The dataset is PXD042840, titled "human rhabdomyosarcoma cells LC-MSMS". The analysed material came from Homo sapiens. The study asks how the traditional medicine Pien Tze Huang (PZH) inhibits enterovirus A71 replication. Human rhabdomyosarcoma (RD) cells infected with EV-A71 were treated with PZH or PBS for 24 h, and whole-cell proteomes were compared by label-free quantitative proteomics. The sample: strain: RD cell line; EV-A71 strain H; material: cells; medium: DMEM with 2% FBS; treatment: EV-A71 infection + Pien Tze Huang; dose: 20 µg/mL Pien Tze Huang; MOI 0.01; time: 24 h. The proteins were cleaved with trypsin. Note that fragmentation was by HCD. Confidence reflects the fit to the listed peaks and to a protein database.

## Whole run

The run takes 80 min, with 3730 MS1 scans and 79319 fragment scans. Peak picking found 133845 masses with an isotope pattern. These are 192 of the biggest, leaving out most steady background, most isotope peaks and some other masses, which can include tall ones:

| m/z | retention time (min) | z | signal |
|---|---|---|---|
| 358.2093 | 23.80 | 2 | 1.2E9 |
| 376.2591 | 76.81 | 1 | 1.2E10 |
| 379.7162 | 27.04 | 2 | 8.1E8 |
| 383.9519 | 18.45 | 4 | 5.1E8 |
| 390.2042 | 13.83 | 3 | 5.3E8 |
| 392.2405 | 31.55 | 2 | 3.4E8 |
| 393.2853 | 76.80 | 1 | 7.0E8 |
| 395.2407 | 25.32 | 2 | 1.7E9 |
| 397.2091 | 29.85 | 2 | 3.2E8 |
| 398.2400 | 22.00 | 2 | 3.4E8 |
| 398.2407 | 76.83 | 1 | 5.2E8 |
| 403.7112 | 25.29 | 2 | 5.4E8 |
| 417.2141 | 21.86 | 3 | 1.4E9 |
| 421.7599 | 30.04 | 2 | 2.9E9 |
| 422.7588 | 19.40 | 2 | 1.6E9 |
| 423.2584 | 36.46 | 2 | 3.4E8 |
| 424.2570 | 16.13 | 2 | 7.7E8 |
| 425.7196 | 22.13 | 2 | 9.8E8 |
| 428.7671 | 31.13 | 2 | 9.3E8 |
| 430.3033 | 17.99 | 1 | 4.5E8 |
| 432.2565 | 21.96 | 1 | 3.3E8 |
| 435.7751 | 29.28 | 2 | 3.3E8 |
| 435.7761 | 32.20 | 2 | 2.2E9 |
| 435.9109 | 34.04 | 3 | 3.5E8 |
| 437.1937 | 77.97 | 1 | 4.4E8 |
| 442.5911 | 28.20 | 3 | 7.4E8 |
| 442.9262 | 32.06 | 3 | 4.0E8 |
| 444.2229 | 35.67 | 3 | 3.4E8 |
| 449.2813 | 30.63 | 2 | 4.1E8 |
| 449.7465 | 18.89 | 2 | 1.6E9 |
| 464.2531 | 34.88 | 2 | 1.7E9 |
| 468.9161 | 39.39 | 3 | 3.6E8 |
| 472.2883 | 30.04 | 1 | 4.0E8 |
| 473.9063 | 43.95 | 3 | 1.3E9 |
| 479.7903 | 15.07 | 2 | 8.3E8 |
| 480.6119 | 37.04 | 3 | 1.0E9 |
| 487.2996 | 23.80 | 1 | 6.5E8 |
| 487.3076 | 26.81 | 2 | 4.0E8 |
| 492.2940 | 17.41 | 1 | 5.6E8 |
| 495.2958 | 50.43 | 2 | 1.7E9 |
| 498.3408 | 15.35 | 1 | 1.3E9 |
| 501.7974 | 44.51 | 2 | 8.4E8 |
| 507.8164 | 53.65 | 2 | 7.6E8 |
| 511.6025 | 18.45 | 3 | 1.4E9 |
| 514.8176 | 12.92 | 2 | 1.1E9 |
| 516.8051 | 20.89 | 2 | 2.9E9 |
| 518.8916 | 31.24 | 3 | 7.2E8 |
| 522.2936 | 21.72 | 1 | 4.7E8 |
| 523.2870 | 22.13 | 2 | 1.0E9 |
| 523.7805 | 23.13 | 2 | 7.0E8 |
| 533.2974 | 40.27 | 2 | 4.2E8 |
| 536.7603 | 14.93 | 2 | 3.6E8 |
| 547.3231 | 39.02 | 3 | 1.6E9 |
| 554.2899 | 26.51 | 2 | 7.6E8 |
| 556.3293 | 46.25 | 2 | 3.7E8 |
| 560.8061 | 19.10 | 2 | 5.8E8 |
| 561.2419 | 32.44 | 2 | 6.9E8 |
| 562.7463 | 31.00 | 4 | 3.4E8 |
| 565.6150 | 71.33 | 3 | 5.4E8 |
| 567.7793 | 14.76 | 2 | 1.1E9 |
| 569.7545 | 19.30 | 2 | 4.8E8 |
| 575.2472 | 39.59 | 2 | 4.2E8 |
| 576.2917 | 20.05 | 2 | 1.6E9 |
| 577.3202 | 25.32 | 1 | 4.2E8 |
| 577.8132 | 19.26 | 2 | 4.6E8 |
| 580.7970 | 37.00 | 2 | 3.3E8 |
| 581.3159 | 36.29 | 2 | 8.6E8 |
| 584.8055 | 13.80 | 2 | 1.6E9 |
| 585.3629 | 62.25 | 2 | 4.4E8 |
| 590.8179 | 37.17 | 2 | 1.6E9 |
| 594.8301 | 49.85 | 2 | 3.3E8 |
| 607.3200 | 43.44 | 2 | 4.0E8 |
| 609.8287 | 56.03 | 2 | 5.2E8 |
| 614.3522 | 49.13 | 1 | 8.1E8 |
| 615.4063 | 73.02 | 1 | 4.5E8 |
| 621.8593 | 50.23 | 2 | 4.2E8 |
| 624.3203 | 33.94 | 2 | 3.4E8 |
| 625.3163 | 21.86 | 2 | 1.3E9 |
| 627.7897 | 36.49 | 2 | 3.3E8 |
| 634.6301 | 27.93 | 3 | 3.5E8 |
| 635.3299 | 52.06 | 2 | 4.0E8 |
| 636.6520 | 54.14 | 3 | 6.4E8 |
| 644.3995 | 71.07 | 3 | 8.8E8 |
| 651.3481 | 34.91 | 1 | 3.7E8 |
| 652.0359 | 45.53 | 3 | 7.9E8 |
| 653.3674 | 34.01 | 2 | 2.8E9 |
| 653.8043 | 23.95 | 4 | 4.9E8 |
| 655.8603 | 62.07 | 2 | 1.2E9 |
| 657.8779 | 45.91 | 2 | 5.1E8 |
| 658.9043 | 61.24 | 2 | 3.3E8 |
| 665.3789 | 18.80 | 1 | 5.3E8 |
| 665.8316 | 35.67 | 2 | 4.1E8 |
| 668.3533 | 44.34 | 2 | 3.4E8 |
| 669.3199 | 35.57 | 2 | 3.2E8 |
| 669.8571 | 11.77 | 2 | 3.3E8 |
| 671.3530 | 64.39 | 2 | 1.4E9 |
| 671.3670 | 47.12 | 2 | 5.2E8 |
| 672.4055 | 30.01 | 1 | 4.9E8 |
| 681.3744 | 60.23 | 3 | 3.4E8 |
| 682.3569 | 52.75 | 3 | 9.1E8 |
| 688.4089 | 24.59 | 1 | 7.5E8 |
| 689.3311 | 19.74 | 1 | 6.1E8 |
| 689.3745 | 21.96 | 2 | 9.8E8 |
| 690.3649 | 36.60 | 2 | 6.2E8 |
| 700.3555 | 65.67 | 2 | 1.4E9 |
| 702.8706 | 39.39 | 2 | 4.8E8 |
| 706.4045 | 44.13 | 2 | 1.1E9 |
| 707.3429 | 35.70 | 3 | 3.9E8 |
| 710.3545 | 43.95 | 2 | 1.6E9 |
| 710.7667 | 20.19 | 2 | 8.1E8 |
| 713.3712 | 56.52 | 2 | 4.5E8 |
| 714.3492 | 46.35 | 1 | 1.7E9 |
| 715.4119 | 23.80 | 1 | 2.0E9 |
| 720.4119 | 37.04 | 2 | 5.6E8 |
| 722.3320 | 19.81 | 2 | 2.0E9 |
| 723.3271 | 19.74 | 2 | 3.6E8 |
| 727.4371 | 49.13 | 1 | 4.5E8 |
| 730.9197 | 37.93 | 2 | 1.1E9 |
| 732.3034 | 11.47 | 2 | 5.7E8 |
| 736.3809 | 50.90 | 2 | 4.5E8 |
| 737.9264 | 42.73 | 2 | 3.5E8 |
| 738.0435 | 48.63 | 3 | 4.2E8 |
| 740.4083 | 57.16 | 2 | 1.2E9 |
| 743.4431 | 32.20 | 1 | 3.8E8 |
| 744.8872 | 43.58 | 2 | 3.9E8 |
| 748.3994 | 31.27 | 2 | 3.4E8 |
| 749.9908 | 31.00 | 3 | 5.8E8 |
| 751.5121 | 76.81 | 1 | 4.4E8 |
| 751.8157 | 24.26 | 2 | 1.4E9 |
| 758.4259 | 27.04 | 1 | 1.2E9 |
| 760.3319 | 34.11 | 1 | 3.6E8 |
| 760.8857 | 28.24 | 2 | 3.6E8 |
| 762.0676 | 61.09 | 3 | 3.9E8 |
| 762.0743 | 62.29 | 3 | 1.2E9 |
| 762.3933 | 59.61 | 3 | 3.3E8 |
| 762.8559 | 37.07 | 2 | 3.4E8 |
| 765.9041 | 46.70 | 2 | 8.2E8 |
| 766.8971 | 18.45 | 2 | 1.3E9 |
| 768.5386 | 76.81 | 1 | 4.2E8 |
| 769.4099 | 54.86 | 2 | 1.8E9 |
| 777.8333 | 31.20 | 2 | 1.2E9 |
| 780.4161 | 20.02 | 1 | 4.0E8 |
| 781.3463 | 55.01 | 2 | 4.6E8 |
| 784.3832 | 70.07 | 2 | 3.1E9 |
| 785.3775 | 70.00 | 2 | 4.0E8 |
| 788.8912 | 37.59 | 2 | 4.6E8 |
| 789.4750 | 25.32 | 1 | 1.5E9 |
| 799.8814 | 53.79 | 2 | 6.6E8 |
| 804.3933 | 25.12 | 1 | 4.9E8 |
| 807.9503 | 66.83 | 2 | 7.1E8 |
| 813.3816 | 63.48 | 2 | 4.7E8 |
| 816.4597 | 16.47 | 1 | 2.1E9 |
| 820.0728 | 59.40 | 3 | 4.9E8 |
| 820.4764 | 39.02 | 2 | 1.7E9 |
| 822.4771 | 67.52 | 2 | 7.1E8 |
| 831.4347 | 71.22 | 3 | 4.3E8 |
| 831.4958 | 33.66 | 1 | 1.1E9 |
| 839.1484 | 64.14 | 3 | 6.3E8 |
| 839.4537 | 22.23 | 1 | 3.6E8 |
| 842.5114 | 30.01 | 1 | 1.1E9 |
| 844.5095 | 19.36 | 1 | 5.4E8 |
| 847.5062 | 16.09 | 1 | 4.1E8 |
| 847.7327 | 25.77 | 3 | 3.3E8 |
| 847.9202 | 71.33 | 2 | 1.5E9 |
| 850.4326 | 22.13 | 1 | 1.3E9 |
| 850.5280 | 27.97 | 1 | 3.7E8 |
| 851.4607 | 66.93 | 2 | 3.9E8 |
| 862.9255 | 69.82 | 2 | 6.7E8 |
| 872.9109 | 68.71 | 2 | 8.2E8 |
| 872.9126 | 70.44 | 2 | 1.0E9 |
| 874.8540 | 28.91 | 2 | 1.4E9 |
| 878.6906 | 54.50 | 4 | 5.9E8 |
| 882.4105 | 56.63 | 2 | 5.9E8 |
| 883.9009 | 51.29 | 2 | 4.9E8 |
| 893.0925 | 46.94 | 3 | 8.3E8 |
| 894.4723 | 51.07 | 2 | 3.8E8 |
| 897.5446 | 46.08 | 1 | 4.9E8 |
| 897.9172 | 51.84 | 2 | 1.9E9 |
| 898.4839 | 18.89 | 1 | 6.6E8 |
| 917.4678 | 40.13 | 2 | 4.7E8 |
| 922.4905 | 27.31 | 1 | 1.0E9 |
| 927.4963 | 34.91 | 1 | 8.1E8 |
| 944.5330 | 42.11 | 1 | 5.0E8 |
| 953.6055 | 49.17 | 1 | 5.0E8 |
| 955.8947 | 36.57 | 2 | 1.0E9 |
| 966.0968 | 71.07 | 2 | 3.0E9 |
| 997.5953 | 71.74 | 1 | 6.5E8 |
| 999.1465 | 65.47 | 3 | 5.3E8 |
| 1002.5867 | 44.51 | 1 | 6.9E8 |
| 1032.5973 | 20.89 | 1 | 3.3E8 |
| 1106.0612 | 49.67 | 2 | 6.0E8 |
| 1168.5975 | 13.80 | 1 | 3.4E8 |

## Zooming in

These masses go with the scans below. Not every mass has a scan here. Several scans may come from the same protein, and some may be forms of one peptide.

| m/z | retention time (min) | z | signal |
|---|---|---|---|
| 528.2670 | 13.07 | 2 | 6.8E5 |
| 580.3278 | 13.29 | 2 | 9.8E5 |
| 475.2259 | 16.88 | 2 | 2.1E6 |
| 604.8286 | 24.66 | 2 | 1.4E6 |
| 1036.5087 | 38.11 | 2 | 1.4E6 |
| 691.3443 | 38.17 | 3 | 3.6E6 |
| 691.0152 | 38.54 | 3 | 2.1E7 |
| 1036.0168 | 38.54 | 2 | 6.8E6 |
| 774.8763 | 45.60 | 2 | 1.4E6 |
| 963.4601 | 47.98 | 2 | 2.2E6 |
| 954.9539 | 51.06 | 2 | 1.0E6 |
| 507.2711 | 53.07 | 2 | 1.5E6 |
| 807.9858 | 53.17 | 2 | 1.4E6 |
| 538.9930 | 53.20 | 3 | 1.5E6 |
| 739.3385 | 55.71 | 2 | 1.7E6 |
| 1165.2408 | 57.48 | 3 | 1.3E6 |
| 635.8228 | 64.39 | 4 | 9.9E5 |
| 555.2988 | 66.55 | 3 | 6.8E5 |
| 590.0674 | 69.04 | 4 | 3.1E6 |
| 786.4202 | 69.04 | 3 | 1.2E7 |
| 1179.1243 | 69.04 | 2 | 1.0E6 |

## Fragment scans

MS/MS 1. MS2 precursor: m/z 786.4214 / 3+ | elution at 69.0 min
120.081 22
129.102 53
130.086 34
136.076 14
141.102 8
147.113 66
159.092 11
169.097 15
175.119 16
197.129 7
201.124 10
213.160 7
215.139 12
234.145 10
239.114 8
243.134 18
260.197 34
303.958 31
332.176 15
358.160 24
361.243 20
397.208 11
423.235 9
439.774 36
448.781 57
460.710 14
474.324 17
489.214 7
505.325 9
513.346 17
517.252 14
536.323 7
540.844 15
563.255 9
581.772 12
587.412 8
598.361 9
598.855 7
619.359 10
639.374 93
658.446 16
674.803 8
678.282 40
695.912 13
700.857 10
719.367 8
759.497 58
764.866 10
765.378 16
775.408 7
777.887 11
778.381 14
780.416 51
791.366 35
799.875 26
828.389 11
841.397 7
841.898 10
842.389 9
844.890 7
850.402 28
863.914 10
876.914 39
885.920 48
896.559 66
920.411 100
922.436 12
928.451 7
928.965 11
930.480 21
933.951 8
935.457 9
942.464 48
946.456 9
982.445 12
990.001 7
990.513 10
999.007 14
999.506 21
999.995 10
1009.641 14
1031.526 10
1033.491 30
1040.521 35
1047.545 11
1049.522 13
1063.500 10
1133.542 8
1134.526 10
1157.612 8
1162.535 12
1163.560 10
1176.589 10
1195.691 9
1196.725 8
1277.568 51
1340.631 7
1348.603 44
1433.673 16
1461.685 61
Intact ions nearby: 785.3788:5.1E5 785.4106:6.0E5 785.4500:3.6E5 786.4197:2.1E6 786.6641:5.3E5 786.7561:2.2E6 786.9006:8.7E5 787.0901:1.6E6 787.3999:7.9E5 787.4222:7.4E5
Candidates, best first: {"RYNEDLELEDAIHTAILTLK": "near certain"}
From: Proteasome subunit alpha type-2 (PSMA2, P25787)
Assignments:
129.102 y1-H2O
130.086 y1-NH3
136.076 Y immonium
147.113 y1
197.129 internal LT-H2O
215.139 internal LT
239.114 internal HT
243.134 internal LE
260.197 y2
358.160 internal EDL
361.243 y3
423.235 internal AIHT
439.774 y8-H2O++
448.781 y8++
460.710 b7++
474.324 y4
505.325 y9++
517.252 b8++
540.844 y10++
563.255 b4
581.772 b9++
587.412 y5
598.361 y11++
658.446 y6
674.803 b11++
678.282 b5
759.497 y7
780.416 precursor-H2O+++
791.366 b6
799.875 b13++
841.397 b14-H2O++
841.898 b14-NH3++
850.402 b14++
876.914 b15-H2O++
885.920 b15++
896.559 y8
920.411 b7
933.951 b16-NH3++
942.464 b16++
990.001 b17-H2O++
999.007 b17++
999.506 b17++ iso1
1009.641 y9
1033.491 b8
1040.521 b18-H2O++
1049.522 b18++
1162.535 b9
1195.691 y11
1277.568 b10
1348.603 b11
1461.685 b12

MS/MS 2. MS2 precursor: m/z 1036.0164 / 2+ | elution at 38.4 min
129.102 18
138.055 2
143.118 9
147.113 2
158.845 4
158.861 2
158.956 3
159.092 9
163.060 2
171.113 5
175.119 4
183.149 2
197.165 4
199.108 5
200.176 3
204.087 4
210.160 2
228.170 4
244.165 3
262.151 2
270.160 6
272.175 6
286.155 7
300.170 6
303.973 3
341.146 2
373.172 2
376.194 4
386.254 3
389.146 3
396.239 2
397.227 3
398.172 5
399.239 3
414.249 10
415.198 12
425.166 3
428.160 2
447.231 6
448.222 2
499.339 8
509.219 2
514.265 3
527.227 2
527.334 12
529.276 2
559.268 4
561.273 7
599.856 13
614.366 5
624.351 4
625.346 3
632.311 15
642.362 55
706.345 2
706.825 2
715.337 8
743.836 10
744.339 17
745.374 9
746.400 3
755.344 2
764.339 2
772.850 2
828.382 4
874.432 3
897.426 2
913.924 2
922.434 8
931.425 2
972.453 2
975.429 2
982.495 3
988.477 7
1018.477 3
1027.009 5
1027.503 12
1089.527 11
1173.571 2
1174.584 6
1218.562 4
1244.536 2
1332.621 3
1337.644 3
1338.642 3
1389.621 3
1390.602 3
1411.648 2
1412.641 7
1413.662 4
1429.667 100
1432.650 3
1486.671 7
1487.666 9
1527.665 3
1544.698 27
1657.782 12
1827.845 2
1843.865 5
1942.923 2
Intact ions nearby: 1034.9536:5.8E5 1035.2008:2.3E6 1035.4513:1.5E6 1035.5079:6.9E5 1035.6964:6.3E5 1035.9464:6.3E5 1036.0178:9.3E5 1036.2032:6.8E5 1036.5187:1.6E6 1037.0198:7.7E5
Candidates, best first: {"KVWLDPNETNEIANANSR": "near certain"}
From: Large ribosomal subunit protein eL19 (RPL19, P84098)
Assignments:
159.092 W immonium
175.119 y1
200.176 a2
210.160 b2-H2O
228.170 b2
262.151 y2
272.175 internal WL-CO
286.155 internal VW
300.170 internal WL
341.146 internal PNE
376.194 y3
386.254 a3
396.239 b3-H2O
397.227 b3-NH3
399.239 internal VWL
414.249 b3
415.198 internal WLD
447.231 y4
499.339 a4
514.265 internal VWLD
527.334 b4
561.273 y5
614.366 a5
624.351 b5-H2O
632.311 y6
642.362 b5
706.825 y13-NH3++
715.337 y13++
764.339 y14-NH3++
772.850 y14++
874.432 y8
913.924 y16-NH3++
922.434 y16++
982.495 b8
988.477 y9
1027.009 precursor-H2O++
1027.503 precursor-NH3++
1089.527 y10
1218.562 y11
1332.621 y12
1411.648 y13-H2O
1412.641 y13-NH3
1429.667 y13
1527.665 y14-NH3
1544.698 y14
1657.782 y15
1843.865 y16
1942.923 y17

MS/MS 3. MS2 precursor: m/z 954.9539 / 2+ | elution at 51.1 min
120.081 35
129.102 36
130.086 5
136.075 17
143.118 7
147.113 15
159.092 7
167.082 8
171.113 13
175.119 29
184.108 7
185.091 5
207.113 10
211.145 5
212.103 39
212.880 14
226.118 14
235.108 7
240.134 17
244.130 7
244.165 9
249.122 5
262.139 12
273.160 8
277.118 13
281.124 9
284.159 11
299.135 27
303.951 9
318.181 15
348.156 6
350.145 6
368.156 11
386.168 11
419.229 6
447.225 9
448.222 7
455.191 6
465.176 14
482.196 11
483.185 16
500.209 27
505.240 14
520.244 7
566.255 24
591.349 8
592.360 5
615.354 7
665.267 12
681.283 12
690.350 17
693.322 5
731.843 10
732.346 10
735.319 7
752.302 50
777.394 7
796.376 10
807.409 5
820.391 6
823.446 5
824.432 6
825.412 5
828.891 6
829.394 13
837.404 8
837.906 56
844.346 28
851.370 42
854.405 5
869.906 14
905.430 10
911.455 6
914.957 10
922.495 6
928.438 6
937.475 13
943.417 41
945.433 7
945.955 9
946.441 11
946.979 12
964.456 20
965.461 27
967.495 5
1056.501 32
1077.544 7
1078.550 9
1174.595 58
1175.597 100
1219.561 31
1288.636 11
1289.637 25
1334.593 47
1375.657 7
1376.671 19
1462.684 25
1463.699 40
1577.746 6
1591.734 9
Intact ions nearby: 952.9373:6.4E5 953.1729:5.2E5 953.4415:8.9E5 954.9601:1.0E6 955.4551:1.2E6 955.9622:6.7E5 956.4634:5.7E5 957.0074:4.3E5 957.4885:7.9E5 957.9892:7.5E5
Candidates, best first: {"FSPNSSN(deam)PIIVSC(cam)GWDK": "toss-up", "FSPNSSNPIIVSC(cam)GWDK picked at isotope +1": "long shot", "FSPN(deam)SSNPIIVSC(cam)GWDK": "long shot"}
From: Small ribosomal subunit protein RACK1 (RACK1, P63244)
Assignments (best match):
120.081 F immonium
129.102 y1-H2O
130.086 y1-NH3
147.113 y1
159.092 W immonium
207.113 a2
235.108 b2
244.130 y2-H2O
262.139 y2
281.124 internal SPN-H2O
299.135 internal SPN
386.168 internal SPNS
448.222 y3
505.240 y4
665.267 y5
732.346 y13++
752.302 y6
828.891 y15-H2O++
829.394 y15-NH3++
837.906 y15++
851.370 y7
945.433 b9
945.955 precursor-H2O++
946.441 precursor-NH3++
964.456 y8
1077.544 y9
1174.595 y10
1289.637 y11
1376.671 y12
1463.699 y13
1577.746 y14

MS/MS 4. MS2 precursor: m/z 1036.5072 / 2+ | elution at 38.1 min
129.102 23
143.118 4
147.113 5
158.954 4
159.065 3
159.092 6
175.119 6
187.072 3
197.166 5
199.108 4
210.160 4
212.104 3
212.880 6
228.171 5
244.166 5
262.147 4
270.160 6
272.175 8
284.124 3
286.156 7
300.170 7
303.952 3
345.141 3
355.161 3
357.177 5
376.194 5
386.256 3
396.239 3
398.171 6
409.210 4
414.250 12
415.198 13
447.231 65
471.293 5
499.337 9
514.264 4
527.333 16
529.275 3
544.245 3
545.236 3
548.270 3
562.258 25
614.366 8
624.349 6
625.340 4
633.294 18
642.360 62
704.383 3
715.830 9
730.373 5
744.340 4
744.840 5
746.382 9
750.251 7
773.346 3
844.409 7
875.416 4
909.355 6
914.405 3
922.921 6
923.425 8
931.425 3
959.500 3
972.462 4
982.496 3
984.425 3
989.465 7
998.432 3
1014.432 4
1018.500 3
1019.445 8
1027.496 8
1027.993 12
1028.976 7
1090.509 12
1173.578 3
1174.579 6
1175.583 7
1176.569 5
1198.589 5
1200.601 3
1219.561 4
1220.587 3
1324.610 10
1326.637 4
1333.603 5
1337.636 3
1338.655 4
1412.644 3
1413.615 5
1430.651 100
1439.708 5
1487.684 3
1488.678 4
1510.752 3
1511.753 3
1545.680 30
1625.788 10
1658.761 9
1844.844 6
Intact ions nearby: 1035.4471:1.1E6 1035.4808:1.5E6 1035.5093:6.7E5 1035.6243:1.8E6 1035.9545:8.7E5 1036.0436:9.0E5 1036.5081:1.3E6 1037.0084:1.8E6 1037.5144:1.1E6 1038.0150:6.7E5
Against scan 2, the neutral mass is about 0.98 Da heavier. Recurring here: scan 2's b2, b3, b4, b5, b8, y1, y3 and y4. Moved by the same mass: scan 2's y5 to 562.258, y6 to 633.294, y8 to 875.416, y9 to 989.465, y10 to 1090.509.
Candidates, best first: {"KVWLDPNETNEIAN(deam)ANSR": "near certain"}
From: Large ribosomal subunit protein eL19 (RPL19, P84098)
Assignments:
159.092 W immonium
175.119 y1
187.072 internal AN(deam)
210.160 b2-H2O
212.104 internal PN
228.171 b2
272.175 internal WL-CO
286.156 internal VW
300.170 internal WL
345.141 internal NET
357.177 internal NEI
376.194 y3
386.256 a3
396.239 b3-H2O
414.250 b3
415.198 internal WLD
447.231 y4
499.337 a4
514.264 internal VWLD
527.333 b4
544.245 y5-H2O
545.236 y5-NH3
562.258 y5
614.366 a5
624.349 b5-H2O
625.340 b5-NH3
633.294 y6
642.360 b5
715.830 y13++
746.382 y7
773.346 y14++
875.416 y8
914.405 y16-NH3++
922.921 y16++
923.425 y16++ iso1
972.462 y17++
982.496 b8
989.465 y9
1027.496 precursor-H2O++
1027.993 precursor-NH3++
1090.509 y10
1219.561 y11
1326.637 b11
1333.603 y12
1412.644 y13-H2O
1413.615 y13-NH3
1430.651 y13
1439.708 b12
1510.752 b13
1511.753 b13 iso1
1545.680 y14
1625.788 b14
1658.761 y15
1844.844 y16

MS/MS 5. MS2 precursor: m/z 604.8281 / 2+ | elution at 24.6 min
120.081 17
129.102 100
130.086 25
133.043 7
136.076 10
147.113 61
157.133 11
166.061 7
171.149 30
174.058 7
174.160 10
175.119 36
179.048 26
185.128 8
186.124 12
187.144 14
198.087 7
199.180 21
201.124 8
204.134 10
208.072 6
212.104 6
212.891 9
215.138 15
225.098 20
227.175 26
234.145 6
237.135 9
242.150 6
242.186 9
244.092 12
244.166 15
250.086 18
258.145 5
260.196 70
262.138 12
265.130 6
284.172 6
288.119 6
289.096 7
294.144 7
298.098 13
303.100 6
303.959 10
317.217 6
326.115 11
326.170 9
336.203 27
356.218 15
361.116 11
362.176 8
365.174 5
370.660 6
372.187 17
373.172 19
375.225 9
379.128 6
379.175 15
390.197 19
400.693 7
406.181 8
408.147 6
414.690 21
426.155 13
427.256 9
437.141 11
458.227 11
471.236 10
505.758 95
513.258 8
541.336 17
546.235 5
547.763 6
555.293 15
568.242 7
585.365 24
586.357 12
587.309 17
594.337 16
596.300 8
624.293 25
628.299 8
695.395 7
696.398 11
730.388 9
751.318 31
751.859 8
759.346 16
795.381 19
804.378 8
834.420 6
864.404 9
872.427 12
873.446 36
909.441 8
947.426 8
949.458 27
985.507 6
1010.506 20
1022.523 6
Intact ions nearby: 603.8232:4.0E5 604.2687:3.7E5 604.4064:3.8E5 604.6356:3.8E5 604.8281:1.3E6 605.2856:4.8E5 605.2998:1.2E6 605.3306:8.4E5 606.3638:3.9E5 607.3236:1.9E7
Candidates, best first: {"VVHC(cam)QPLDLK": "near certain"}
From: Protein sprouty homolog 4 (SPRY4, Q9C004)
Assignments:
129.102 y1-H2O
130.086 y1-NH3
133.043 C(cam) immonium
147.113 y1
171.149 a2
242.186 y2-H2O
260.196 y2
326.170 internal PLD
336.203 b3
375.225 y3
426.155 internal HC(cam)Q
505.758 y8++
555.293 y9++
585.365 y5
596.300 a5
624.293 b5
696.398 y6-NH3
834.420 b7
873.446 y7
949.458 b8
1010.506 y8

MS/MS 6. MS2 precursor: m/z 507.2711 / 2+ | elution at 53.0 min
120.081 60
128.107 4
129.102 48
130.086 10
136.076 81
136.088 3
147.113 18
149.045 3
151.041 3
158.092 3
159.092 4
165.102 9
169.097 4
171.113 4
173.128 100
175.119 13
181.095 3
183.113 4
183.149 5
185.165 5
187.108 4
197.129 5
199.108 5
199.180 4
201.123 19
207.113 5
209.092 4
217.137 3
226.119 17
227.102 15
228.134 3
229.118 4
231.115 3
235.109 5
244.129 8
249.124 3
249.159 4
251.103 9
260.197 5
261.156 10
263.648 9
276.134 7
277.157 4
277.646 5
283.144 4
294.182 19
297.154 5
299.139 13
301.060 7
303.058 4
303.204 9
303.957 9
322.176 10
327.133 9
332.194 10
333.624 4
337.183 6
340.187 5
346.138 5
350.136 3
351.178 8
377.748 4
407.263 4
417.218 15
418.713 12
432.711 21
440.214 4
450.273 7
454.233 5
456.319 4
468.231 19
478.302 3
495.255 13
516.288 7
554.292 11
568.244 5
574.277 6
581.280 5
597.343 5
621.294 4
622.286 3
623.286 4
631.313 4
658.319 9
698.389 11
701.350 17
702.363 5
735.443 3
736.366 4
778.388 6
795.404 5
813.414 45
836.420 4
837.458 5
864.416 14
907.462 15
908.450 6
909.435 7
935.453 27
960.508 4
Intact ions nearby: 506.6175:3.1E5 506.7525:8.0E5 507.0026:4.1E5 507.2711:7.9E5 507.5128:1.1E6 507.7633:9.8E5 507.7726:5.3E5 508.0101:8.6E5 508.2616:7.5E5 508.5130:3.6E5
Candidates, best first: {"SIDTFFGVK": "very likely"}
From: Ribonuclease H2 subunit B (RNASEH2B, Q5TBB1)
Assignments:
120.081 F immonium
129.102 y1-H2O
130.086 y1-NH3
147.113 y1
173.128 a2
183.113 b2-H2O
201.123 b2
303.204 y3
450.273 y4
597.343 y5
698.389 y6
795.404 y7-H2O
813.414 y7

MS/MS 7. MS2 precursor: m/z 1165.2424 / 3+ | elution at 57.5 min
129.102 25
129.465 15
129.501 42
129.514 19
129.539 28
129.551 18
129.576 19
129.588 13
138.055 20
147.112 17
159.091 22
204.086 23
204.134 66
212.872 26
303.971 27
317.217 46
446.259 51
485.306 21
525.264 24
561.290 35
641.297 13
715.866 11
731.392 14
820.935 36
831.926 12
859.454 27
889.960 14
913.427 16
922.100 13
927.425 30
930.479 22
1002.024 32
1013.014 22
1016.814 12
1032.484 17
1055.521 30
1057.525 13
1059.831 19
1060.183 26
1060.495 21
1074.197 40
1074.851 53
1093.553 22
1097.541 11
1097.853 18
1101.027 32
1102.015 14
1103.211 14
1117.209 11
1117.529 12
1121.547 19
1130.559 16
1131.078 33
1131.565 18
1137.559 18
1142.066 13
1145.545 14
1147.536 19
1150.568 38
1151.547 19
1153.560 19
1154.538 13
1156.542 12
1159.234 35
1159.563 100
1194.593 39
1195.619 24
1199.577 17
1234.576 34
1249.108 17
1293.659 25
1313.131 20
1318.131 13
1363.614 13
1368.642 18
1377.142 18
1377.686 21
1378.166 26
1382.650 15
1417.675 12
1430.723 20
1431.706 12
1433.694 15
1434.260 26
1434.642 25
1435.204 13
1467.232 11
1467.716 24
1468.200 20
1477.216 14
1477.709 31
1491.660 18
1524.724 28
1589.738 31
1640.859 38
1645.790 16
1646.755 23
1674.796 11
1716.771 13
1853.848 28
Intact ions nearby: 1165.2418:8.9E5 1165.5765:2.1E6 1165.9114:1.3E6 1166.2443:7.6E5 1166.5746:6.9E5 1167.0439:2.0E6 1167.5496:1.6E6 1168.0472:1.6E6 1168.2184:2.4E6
Candidates, best first: {"WSGPLSLQEVDEQPQHPLHVTYAGAAVDELGK, carrying a sodium ion in place of a proton (+21.982 Da) at an undetermined site": "very likely"}
From: Phosphatidylethanolamine-binding protein 1 (PEBP1, P30086)
Assignments:
129.102 y1-H2O
147.112 y1
159.091 W immonium
204.134 y2
317.217 y3
446.259 y4
561.290 y5
715.866 y14++
731.392 y7
820.935 y16++
859.454 y9
927.425 b16++
930.479 y10
1002.024 y19++
1032.484 b18++
1057.525 y20-NH3++
1074.197 y30+++
1093.553 y11
1097.541 b10
1101.027 b19++
1103.211 y31+++
1121.547 y21-H2O++
1130.559 y21++
1150.568 b20++
1159.234 precursor-H2O+++
1159.563 precursor-NH3+++
1194.593 y12
1234.576 b11
1293.659 y13
1313.131 y24++
1318.131 b23++
1363.614 b12
1368.642 y25-NH3++
1377.142 y25++
1417.675 b26++
1430.723 y14
1433.694 y26++
1467.232 b27++
1468.200 y27-H2O++
1477.216 y27++
1477.709 y27++ iso1
1491.660 b13
1524.724 b28++
1640.859 y16
1645.790 b30++
1716.771 b15
1853.848 b16

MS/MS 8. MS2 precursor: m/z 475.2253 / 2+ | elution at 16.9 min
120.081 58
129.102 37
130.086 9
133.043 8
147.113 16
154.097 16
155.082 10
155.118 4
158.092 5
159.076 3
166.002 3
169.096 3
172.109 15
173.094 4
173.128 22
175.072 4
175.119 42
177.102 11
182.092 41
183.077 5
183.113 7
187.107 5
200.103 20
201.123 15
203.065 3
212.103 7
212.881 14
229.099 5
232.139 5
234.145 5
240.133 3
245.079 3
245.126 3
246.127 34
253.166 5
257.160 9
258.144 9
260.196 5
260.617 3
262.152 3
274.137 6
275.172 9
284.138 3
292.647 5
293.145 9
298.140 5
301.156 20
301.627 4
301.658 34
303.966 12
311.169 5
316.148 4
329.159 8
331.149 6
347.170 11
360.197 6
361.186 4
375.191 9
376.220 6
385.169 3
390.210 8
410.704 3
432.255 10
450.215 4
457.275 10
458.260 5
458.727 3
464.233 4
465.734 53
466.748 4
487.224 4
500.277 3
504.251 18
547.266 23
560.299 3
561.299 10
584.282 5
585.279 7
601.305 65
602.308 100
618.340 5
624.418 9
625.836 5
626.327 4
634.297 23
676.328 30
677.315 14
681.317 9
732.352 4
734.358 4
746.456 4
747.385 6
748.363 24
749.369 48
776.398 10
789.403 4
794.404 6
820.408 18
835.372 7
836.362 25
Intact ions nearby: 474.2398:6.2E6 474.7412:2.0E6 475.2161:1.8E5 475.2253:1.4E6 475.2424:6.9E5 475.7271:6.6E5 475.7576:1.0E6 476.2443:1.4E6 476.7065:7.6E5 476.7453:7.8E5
Candidates, best first: {"LSDSPSMGR": "near certain"}
From: Protocadherin-7 (PCDH7, O60245)
Assignments:
158.092 y1-NH3
173.128 a2
175.119 y1
183.113 b2-H2O
201.123 b2
232.139 y2
274.137 y5++
298.140 b3-H2O
316.148 b3
385.169 b4-H2O
450.215 y4
547.266 y5
634.297 y6
836.362 y8
Likely interfering peptide: QAFPNTNR/2 at m/z 474.24, with b2 200.103, b3 347.170, y3 390.210, y4 504.251, y5 601.305

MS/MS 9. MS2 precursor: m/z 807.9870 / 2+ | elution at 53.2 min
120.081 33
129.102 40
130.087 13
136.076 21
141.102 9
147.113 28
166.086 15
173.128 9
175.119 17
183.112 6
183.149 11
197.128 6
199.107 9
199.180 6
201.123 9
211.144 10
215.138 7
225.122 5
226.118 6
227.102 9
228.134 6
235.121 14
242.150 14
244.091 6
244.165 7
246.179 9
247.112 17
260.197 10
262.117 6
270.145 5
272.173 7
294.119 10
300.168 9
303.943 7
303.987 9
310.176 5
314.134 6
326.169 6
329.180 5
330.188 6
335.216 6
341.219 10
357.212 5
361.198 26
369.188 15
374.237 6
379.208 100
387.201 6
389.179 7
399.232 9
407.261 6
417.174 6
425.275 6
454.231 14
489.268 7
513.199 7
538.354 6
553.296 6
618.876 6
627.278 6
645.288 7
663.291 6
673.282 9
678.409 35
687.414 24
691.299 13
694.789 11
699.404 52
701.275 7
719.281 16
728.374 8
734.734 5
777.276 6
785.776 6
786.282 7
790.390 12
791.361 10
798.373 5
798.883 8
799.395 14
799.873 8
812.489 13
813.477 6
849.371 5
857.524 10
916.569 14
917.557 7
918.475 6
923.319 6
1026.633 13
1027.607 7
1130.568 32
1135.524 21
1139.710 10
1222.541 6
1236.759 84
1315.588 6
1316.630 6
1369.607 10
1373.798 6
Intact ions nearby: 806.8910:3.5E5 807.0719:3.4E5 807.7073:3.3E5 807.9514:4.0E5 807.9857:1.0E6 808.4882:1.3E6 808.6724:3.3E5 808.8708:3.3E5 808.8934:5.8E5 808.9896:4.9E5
Candidates, best first: {"LQHPLTILPIDQVK": "near certain"}
From: Protein sprouty homolog 4 (SPRY4, Q9C004)
Assignments:
129.102 y1-H2O
130.087 y1-NH3
147.113 y1
225.122 b2-NH3
242.150 b2
246.179 y2
326.169 internal PID
357.212 y3-NH3
361.198 b3-H2O
374.237 y3
379.208 b3
425.275 internal PLTI
454.231 internal PIDQ
489.268 y4
553.296 internal PIDQV
618.876 y11++
678.409 y12-H2O++
687.414 y12++
699.404 y6
812.489 y7
916.569 b8
1026.633 y9
1139.710 y10
1236.759 y11
1373.798 y12

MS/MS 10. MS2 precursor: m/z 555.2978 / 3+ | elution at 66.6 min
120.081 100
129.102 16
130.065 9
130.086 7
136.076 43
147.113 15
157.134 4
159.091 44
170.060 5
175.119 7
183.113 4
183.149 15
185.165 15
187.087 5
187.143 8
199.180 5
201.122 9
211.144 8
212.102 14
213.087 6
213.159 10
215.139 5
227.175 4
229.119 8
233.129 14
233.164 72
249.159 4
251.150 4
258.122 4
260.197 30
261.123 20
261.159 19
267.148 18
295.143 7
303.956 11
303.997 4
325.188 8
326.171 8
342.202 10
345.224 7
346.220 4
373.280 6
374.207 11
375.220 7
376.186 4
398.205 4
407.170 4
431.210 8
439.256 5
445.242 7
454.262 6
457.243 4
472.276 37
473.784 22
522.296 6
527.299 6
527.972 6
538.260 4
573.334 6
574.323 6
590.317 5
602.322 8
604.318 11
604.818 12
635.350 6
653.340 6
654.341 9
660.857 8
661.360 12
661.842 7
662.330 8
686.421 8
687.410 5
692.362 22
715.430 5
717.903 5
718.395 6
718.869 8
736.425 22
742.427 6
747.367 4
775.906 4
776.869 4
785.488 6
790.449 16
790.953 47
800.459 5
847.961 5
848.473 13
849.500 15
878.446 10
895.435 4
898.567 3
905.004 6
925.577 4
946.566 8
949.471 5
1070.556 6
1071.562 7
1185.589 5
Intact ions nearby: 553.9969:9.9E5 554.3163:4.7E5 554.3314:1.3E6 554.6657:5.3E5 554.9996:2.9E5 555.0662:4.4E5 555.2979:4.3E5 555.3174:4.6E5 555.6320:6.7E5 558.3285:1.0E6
Candidates, best first: {"IVEPYIAWGYPN(deam)LK": "near certain"}
From: Large ribosomal subunit protein uL30 (RPL7, P18124)
Assignments:
129.102 y1-H2O
130.086 y1-NH3
136.076 Y immonium
147.113 y1
159.091 W immonium
185.165 a2
213.159 b2
260.197 y2
326.171 internal VEP
342.202 b3
374.207 internal PYI
375.220 y3
407.170 internal WGY
431.210 y7-NH3++
439.256 b4
445.242 internal PYIA
472.276 y4
574.323 a5
602.322 b5
661.842 y11++
692.362 y6
775.906 y13++
878.446 y7
949.471 y8

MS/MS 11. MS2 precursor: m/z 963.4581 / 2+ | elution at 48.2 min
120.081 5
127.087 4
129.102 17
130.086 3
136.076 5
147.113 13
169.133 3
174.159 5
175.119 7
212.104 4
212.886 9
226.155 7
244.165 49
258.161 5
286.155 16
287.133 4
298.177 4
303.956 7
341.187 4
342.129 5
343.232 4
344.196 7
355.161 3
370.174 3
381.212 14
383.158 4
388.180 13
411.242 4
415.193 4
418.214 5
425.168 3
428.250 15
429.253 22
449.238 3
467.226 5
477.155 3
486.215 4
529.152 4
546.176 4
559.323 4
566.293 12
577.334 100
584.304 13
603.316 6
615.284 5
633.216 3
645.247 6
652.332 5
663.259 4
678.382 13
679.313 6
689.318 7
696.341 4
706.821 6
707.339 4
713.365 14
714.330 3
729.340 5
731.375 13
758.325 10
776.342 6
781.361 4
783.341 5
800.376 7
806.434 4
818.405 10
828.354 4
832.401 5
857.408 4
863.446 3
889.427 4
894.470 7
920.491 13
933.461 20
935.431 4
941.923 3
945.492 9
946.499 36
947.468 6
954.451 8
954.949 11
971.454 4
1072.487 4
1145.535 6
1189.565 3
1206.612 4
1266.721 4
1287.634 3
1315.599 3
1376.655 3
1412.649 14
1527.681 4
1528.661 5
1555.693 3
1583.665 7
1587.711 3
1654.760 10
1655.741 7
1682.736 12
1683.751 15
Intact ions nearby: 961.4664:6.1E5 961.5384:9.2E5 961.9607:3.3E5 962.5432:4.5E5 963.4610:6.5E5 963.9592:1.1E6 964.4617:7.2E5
Candidates, best first: {"VWLDPNETNEIANAN(-nh3)SR": "long shot", "VWLDPNETNEIAN(-nh3)ANSR": "long shot"}
From: Large ribosomal subunit protein eL19 (RPL19, P84098), if the peptide is right
Assignments (best match):
175.119 y1
258.161 a2
286.155 b2
615.284 y6
706.821 y13++
707.339 b6-H2O
857.408 y8
954.451 precursor-H2O++
954.949 precursor-NH3++
971.454 y9
1072.487 y10
1315.599 y12
1412.649 y13
1527.681 y14

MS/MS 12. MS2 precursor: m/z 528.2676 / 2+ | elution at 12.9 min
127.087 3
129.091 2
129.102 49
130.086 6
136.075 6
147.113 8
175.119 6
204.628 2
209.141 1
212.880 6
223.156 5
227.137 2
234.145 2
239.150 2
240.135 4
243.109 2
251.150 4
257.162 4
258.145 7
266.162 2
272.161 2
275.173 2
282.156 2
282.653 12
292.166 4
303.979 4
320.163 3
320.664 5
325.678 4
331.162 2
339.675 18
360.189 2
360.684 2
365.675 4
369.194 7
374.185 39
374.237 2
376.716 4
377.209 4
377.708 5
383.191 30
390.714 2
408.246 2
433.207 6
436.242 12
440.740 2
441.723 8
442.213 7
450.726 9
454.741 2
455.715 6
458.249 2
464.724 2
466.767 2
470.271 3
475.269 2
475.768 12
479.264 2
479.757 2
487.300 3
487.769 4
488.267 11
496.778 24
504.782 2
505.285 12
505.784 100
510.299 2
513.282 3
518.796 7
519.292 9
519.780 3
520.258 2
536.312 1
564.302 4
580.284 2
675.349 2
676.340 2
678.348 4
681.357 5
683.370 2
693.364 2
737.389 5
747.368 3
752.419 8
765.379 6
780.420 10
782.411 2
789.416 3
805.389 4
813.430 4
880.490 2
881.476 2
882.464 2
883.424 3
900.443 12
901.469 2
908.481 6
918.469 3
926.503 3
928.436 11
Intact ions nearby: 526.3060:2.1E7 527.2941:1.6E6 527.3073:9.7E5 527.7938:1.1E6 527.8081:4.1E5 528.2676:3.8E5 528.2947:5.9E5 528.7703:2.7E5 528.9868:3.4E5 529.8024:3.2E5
Candidates, best first: {"HLEHTGFSK": "very likely"}
From: Iron-responsive element-binding protein 2 (IREB2, P48200)
Assignments:
129.102 y1-H2O
130.086 y1-NH3
147.113 y1
223.156 a2
234.145 y2
251.150 b2
676.340 y6
805.389 y7
918.469 y8

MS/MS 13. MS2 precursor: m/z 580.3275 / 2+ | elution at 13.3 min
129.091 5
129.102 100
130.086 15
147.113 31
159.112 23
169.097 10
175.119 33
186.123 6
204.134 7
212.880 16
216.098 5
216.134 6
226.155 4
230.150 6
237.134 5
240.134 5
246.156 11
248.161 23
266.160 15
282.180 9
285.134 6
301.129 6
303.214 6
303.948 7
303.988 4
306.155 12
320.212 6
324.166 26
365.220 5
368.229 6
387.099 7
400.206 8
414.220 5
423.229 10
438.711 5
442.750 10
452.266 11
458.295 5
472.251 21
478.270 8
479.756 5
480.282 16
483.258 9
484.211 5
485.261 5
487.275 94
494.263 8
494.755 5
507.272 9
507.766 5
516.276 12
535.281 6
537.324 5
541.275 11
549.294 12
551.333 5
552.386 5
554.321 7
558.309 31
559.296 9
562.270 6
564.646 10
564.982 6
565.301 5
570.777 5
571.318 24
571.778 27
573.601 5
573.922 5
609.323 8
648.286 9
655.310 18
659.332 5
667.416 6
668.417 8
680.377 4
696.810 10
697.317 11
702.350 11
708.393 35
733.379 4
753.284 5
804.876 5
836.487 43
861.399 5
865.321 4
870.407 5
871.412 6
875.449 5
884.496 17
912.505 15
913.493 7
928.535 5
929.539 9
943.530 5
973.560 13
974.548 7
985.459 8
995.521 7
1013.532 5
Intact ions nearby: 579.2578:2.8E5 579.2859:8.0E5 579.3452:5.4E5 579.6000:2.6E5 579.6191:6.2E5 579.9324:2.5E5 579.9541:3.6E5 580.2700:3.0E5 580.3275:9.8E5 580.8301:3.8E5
Candidates, best first: {"SVHKVEPITK and a sodium ion in place of a proton (+21.982 Da), position not fixed by the fragments": "very likely"}
From: Proteasome subunit alpha type-2 (PSMA2, P25787)
Assignments:
129.102 y1-H2O
130.086 y1-NH3
147.113 y1
159.112 a2
169.097 b2-H2O
230.150 y2-H2O
248.161 y2
306.155 b3-H2O
324.166 b3
400.206 b7++
452.266 b4
458.295 y4
478.270 y8-H2O++
487.275 y8++
507.272 b9++
551.333 b5
571.318 precursor-H2O++
609.323 y5
702.350 b6
708.393 y6
836.487 y7
884.496 a8
912.505 b8
973.560 y8
995.521 b9-H2O
1013.532 b9

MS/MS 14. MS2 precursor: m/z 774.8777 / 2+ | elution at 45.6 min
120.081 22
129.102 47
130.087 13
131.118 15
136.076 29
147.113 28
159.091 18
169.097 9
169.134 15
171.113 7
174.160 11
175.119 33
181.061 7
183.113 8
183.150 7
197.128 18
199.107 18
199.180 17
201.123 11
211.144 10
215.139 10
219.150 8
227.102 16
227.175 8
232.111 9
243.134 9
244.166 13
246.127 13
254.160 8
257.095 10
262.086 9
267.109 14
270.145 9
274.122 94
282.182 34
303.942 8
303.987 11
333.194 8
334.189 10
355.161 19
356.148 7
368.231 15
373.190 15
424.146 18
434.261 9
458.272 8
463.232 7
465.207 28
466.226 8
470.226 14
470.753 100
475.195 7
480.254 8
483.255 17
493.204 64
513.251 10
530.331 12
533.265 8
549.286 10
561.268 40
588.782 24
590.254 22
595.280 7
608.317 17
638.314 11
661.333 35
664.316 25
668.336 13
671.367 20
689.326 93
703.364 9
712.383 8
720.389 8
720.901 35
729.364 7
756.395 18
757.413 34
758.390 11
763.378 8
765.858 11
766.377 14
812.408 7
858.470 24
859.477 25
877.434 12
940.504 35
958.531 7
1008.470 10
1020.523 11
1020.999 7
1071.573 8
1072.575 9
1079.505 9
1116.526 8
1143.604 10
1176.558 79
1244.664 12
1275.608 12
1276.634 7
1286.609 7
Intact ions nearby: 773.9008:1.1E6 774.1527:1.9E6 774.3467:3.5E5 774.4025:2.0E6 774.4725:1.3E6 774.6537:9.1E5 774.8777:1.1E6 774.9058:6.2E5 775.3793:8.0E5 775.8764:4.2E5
Candidates, best first: {"LC(cam)VPAMNVN(deam)DSVTK": "near certain"}
From: S-adenosylhomocysteine hydrolase-like protein 1 (AHCYL1, O43865) (or a close relative)
Assignments:
129.102 y1-H2O
130.087 y1-NH3
147.113 y1
246.127 a2
274.122 b2
373.190 b3
434.261 y4
513.251 internal PAMNV
549.286 y5
588.782 y11++
638.314 y12++
664.316 y6
763.378 y7
765.858 precursor-H2O++
877.434 y8
1008.470 y9
1079.505 y10
1176.558 y11

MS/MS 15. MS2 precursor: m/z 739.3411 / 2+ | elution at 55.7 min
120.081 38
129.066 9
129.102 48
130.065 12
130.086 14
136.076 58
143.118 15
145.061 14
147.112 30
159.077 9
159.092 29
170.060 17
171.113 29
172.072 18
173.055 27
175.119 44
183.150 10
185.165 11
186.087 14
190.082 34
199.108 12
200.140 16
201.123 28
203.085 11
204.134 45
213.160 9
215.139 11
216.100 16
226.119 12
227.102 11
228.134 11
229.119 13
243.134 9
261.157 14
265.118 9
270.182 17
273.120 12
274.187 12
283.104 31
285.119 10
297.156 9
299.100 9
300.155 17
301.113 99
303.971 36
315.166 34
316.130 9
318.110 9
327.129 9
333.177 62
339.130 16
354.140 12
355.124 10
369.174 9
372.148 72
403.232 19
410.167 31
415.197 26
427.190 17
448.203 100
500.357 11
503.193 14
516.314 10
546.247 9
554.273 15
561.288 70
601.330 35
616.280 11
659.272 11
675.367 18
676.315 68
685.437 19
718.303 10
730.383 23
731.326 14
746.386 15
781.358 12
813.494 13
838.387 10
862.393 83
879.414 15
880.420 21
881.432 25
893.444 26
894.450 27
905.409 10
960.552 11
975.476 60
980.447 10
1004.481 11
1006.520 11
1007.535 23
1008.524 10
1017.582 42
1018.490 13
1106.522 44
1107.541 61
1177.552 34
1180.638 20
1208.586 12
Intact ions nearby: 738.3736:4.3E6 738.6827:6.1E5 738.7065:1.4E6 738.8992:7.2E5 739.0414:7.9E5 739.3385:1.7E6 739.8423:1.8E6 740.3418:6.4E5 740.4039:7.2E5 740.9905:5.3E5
Candidates, best first: {"DGQAMLWDLN(deam)EGK": "near certain"}
From: Small ribosomal subunit protein RACK1 (RACK1, P63244)
Assignments:
129.102 y1-H2O
130.086 y1-NH3
145.061 a2
147.112 y1
159.092 W immonium
173.055 b2
186.087 internal GQ
201.123 internal DL-CO
203.085 internal AM
204.134 y2
229.119 internal DL
273.120 a3
283.104 b3-H2O
301.113 b3
315.166 y3-H2O
333.177 y3
354.140 b4-H2O
355.124 b4-NH3
372.148 b4
415.197 internal LWD
448.203 y4
503.193 b5
561.288 y5
616.280 b6
676.315 y6
862.393 y7
975.476 y8
1106.522 y9
1177.552 y10

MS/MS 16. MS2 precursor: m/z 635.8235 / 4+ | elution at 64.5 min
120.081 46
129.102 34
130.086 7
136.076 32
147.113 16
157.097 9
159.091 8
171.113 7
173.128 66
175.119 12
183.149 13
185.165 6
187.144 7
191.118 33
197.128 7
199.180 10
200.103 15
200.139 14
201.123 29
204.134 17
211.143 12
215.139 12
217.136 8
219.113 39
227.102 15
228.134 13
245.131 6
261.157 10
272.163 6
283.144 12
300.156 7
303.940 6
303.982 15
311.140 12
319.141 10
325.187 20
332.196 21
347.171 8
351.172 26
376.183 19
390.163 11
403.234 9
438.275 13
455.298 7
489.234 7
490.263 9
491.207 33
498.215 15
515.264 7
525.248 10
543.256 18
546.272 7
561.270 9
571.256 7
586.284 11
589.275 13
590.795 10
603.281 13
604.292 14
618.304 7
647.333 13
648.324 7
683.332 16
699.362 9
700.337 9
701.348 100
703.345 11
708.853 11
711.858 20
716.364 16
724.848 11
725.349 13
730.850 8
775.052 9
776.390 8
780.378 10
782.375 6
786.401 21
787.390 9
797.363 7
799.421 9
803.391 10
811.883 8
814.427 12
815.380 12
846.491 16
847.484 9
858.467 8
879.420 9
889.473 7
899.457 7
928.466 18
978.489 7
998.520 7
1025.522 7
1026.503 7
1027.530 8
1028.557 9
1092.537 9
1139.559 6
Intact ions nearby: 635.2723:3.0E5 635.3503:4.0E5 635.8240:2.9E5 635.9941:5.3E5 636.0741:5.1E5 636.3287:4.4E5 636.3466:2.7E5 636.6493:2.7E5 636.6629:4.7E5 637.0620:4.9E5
Candidates, best first: no peptide assigned

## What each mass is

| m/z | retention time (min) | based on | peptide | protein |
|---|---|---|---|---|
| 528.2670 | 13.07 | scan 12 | HLEHTGFSK | IREB2 |
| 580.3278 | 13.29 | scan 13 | SVHKVEPITK plus a sodium ion in place of a proton (+21.982 Da), site not determined | PSMA2 |
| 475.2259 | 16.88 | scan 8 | LSDSPSMGR | PCDH7 |
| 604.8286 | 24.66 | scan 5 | VVHC(cam)QPLDLK | SPRY4 |
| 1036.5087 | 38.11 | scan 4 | KVWLDPNETNEIAN(deam)ANSR | RPL19 |
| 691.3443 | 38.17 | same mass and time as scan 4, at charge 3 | KVWLDPNETNEIAN(deam)ANSR | RPL19 |
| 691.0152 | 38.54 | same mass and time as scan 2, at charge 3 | KVWLDPNETNEIANANSR | RPL19 |
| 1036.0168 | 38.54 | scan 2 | KVWLDPNETNEIANANSR | RPL19 |
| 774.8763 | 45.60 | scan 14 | LC(cam)VPAMNVN(deam)DSVTK | AHCYL1 (or a close relative) |
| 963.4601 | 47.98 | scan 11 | VWLDPNETNEIANAN(-nh3)SR (only a guess) | RPL19, if the peptide is right |
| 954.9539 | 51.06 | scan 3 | FSPNSSN(deam)PIIVSC(cam)GWDK (modification uncertain) | RACK1 |
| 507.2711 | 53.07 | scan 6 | SIDTFFGVK | RNASEH2B |
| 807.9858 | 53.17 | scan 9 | LQHPLTILPIDQVK | SPRY4 |
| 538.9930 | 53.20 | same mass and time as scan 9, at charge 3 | LQHPLTILPIDQVK | SPRY4 |
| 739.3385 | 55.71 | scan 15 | DGQAMLWDLN(deam)EGK | RACK1 |
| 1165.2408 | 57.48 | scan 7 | WSGPLSLQEVDEQPQHPLHVTYAGAAVDELGK, carrying a sodium ion in place of a proton (+21.982 Da) at an undetermined site | PEBP1 |
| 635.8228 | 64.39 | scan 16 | not assigned | - |
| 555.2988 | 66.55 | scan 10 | IVEPYIAWGYPN(deam)LK | RPL7 |
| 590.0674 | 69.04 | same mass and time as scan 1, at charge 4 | RYNEDLELEDAIHTAILTLK | PSMA2 |
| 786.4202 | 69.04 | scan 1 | RYNEDLELEDAIHTAILTLK | PSMA2 |
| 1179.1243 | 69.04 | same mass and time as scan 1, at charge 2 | RYNEDLELEDAIHTAILTLK | PSMA2 |

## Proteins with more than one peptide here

- Scans 1 and 13: 2 peptides of Proteasome subunit alpha type-2 (PSMA2, P25787). These scans cover residues 61-70 and 177-196 of its 234 residues.
- Scans 3 and 15: 2 peptides of Small ribosomal subunit protein RACK1 (RACK1, P63244). These scans cover residues 156-172 and 213-225 of its 317 residues.
- Scans 5 and 9: 2 peptides of Protein sprouty homolog 4 (SPRY4, Q9C004). These scans cover residues 31-44 and 135-144 of its 299 residues.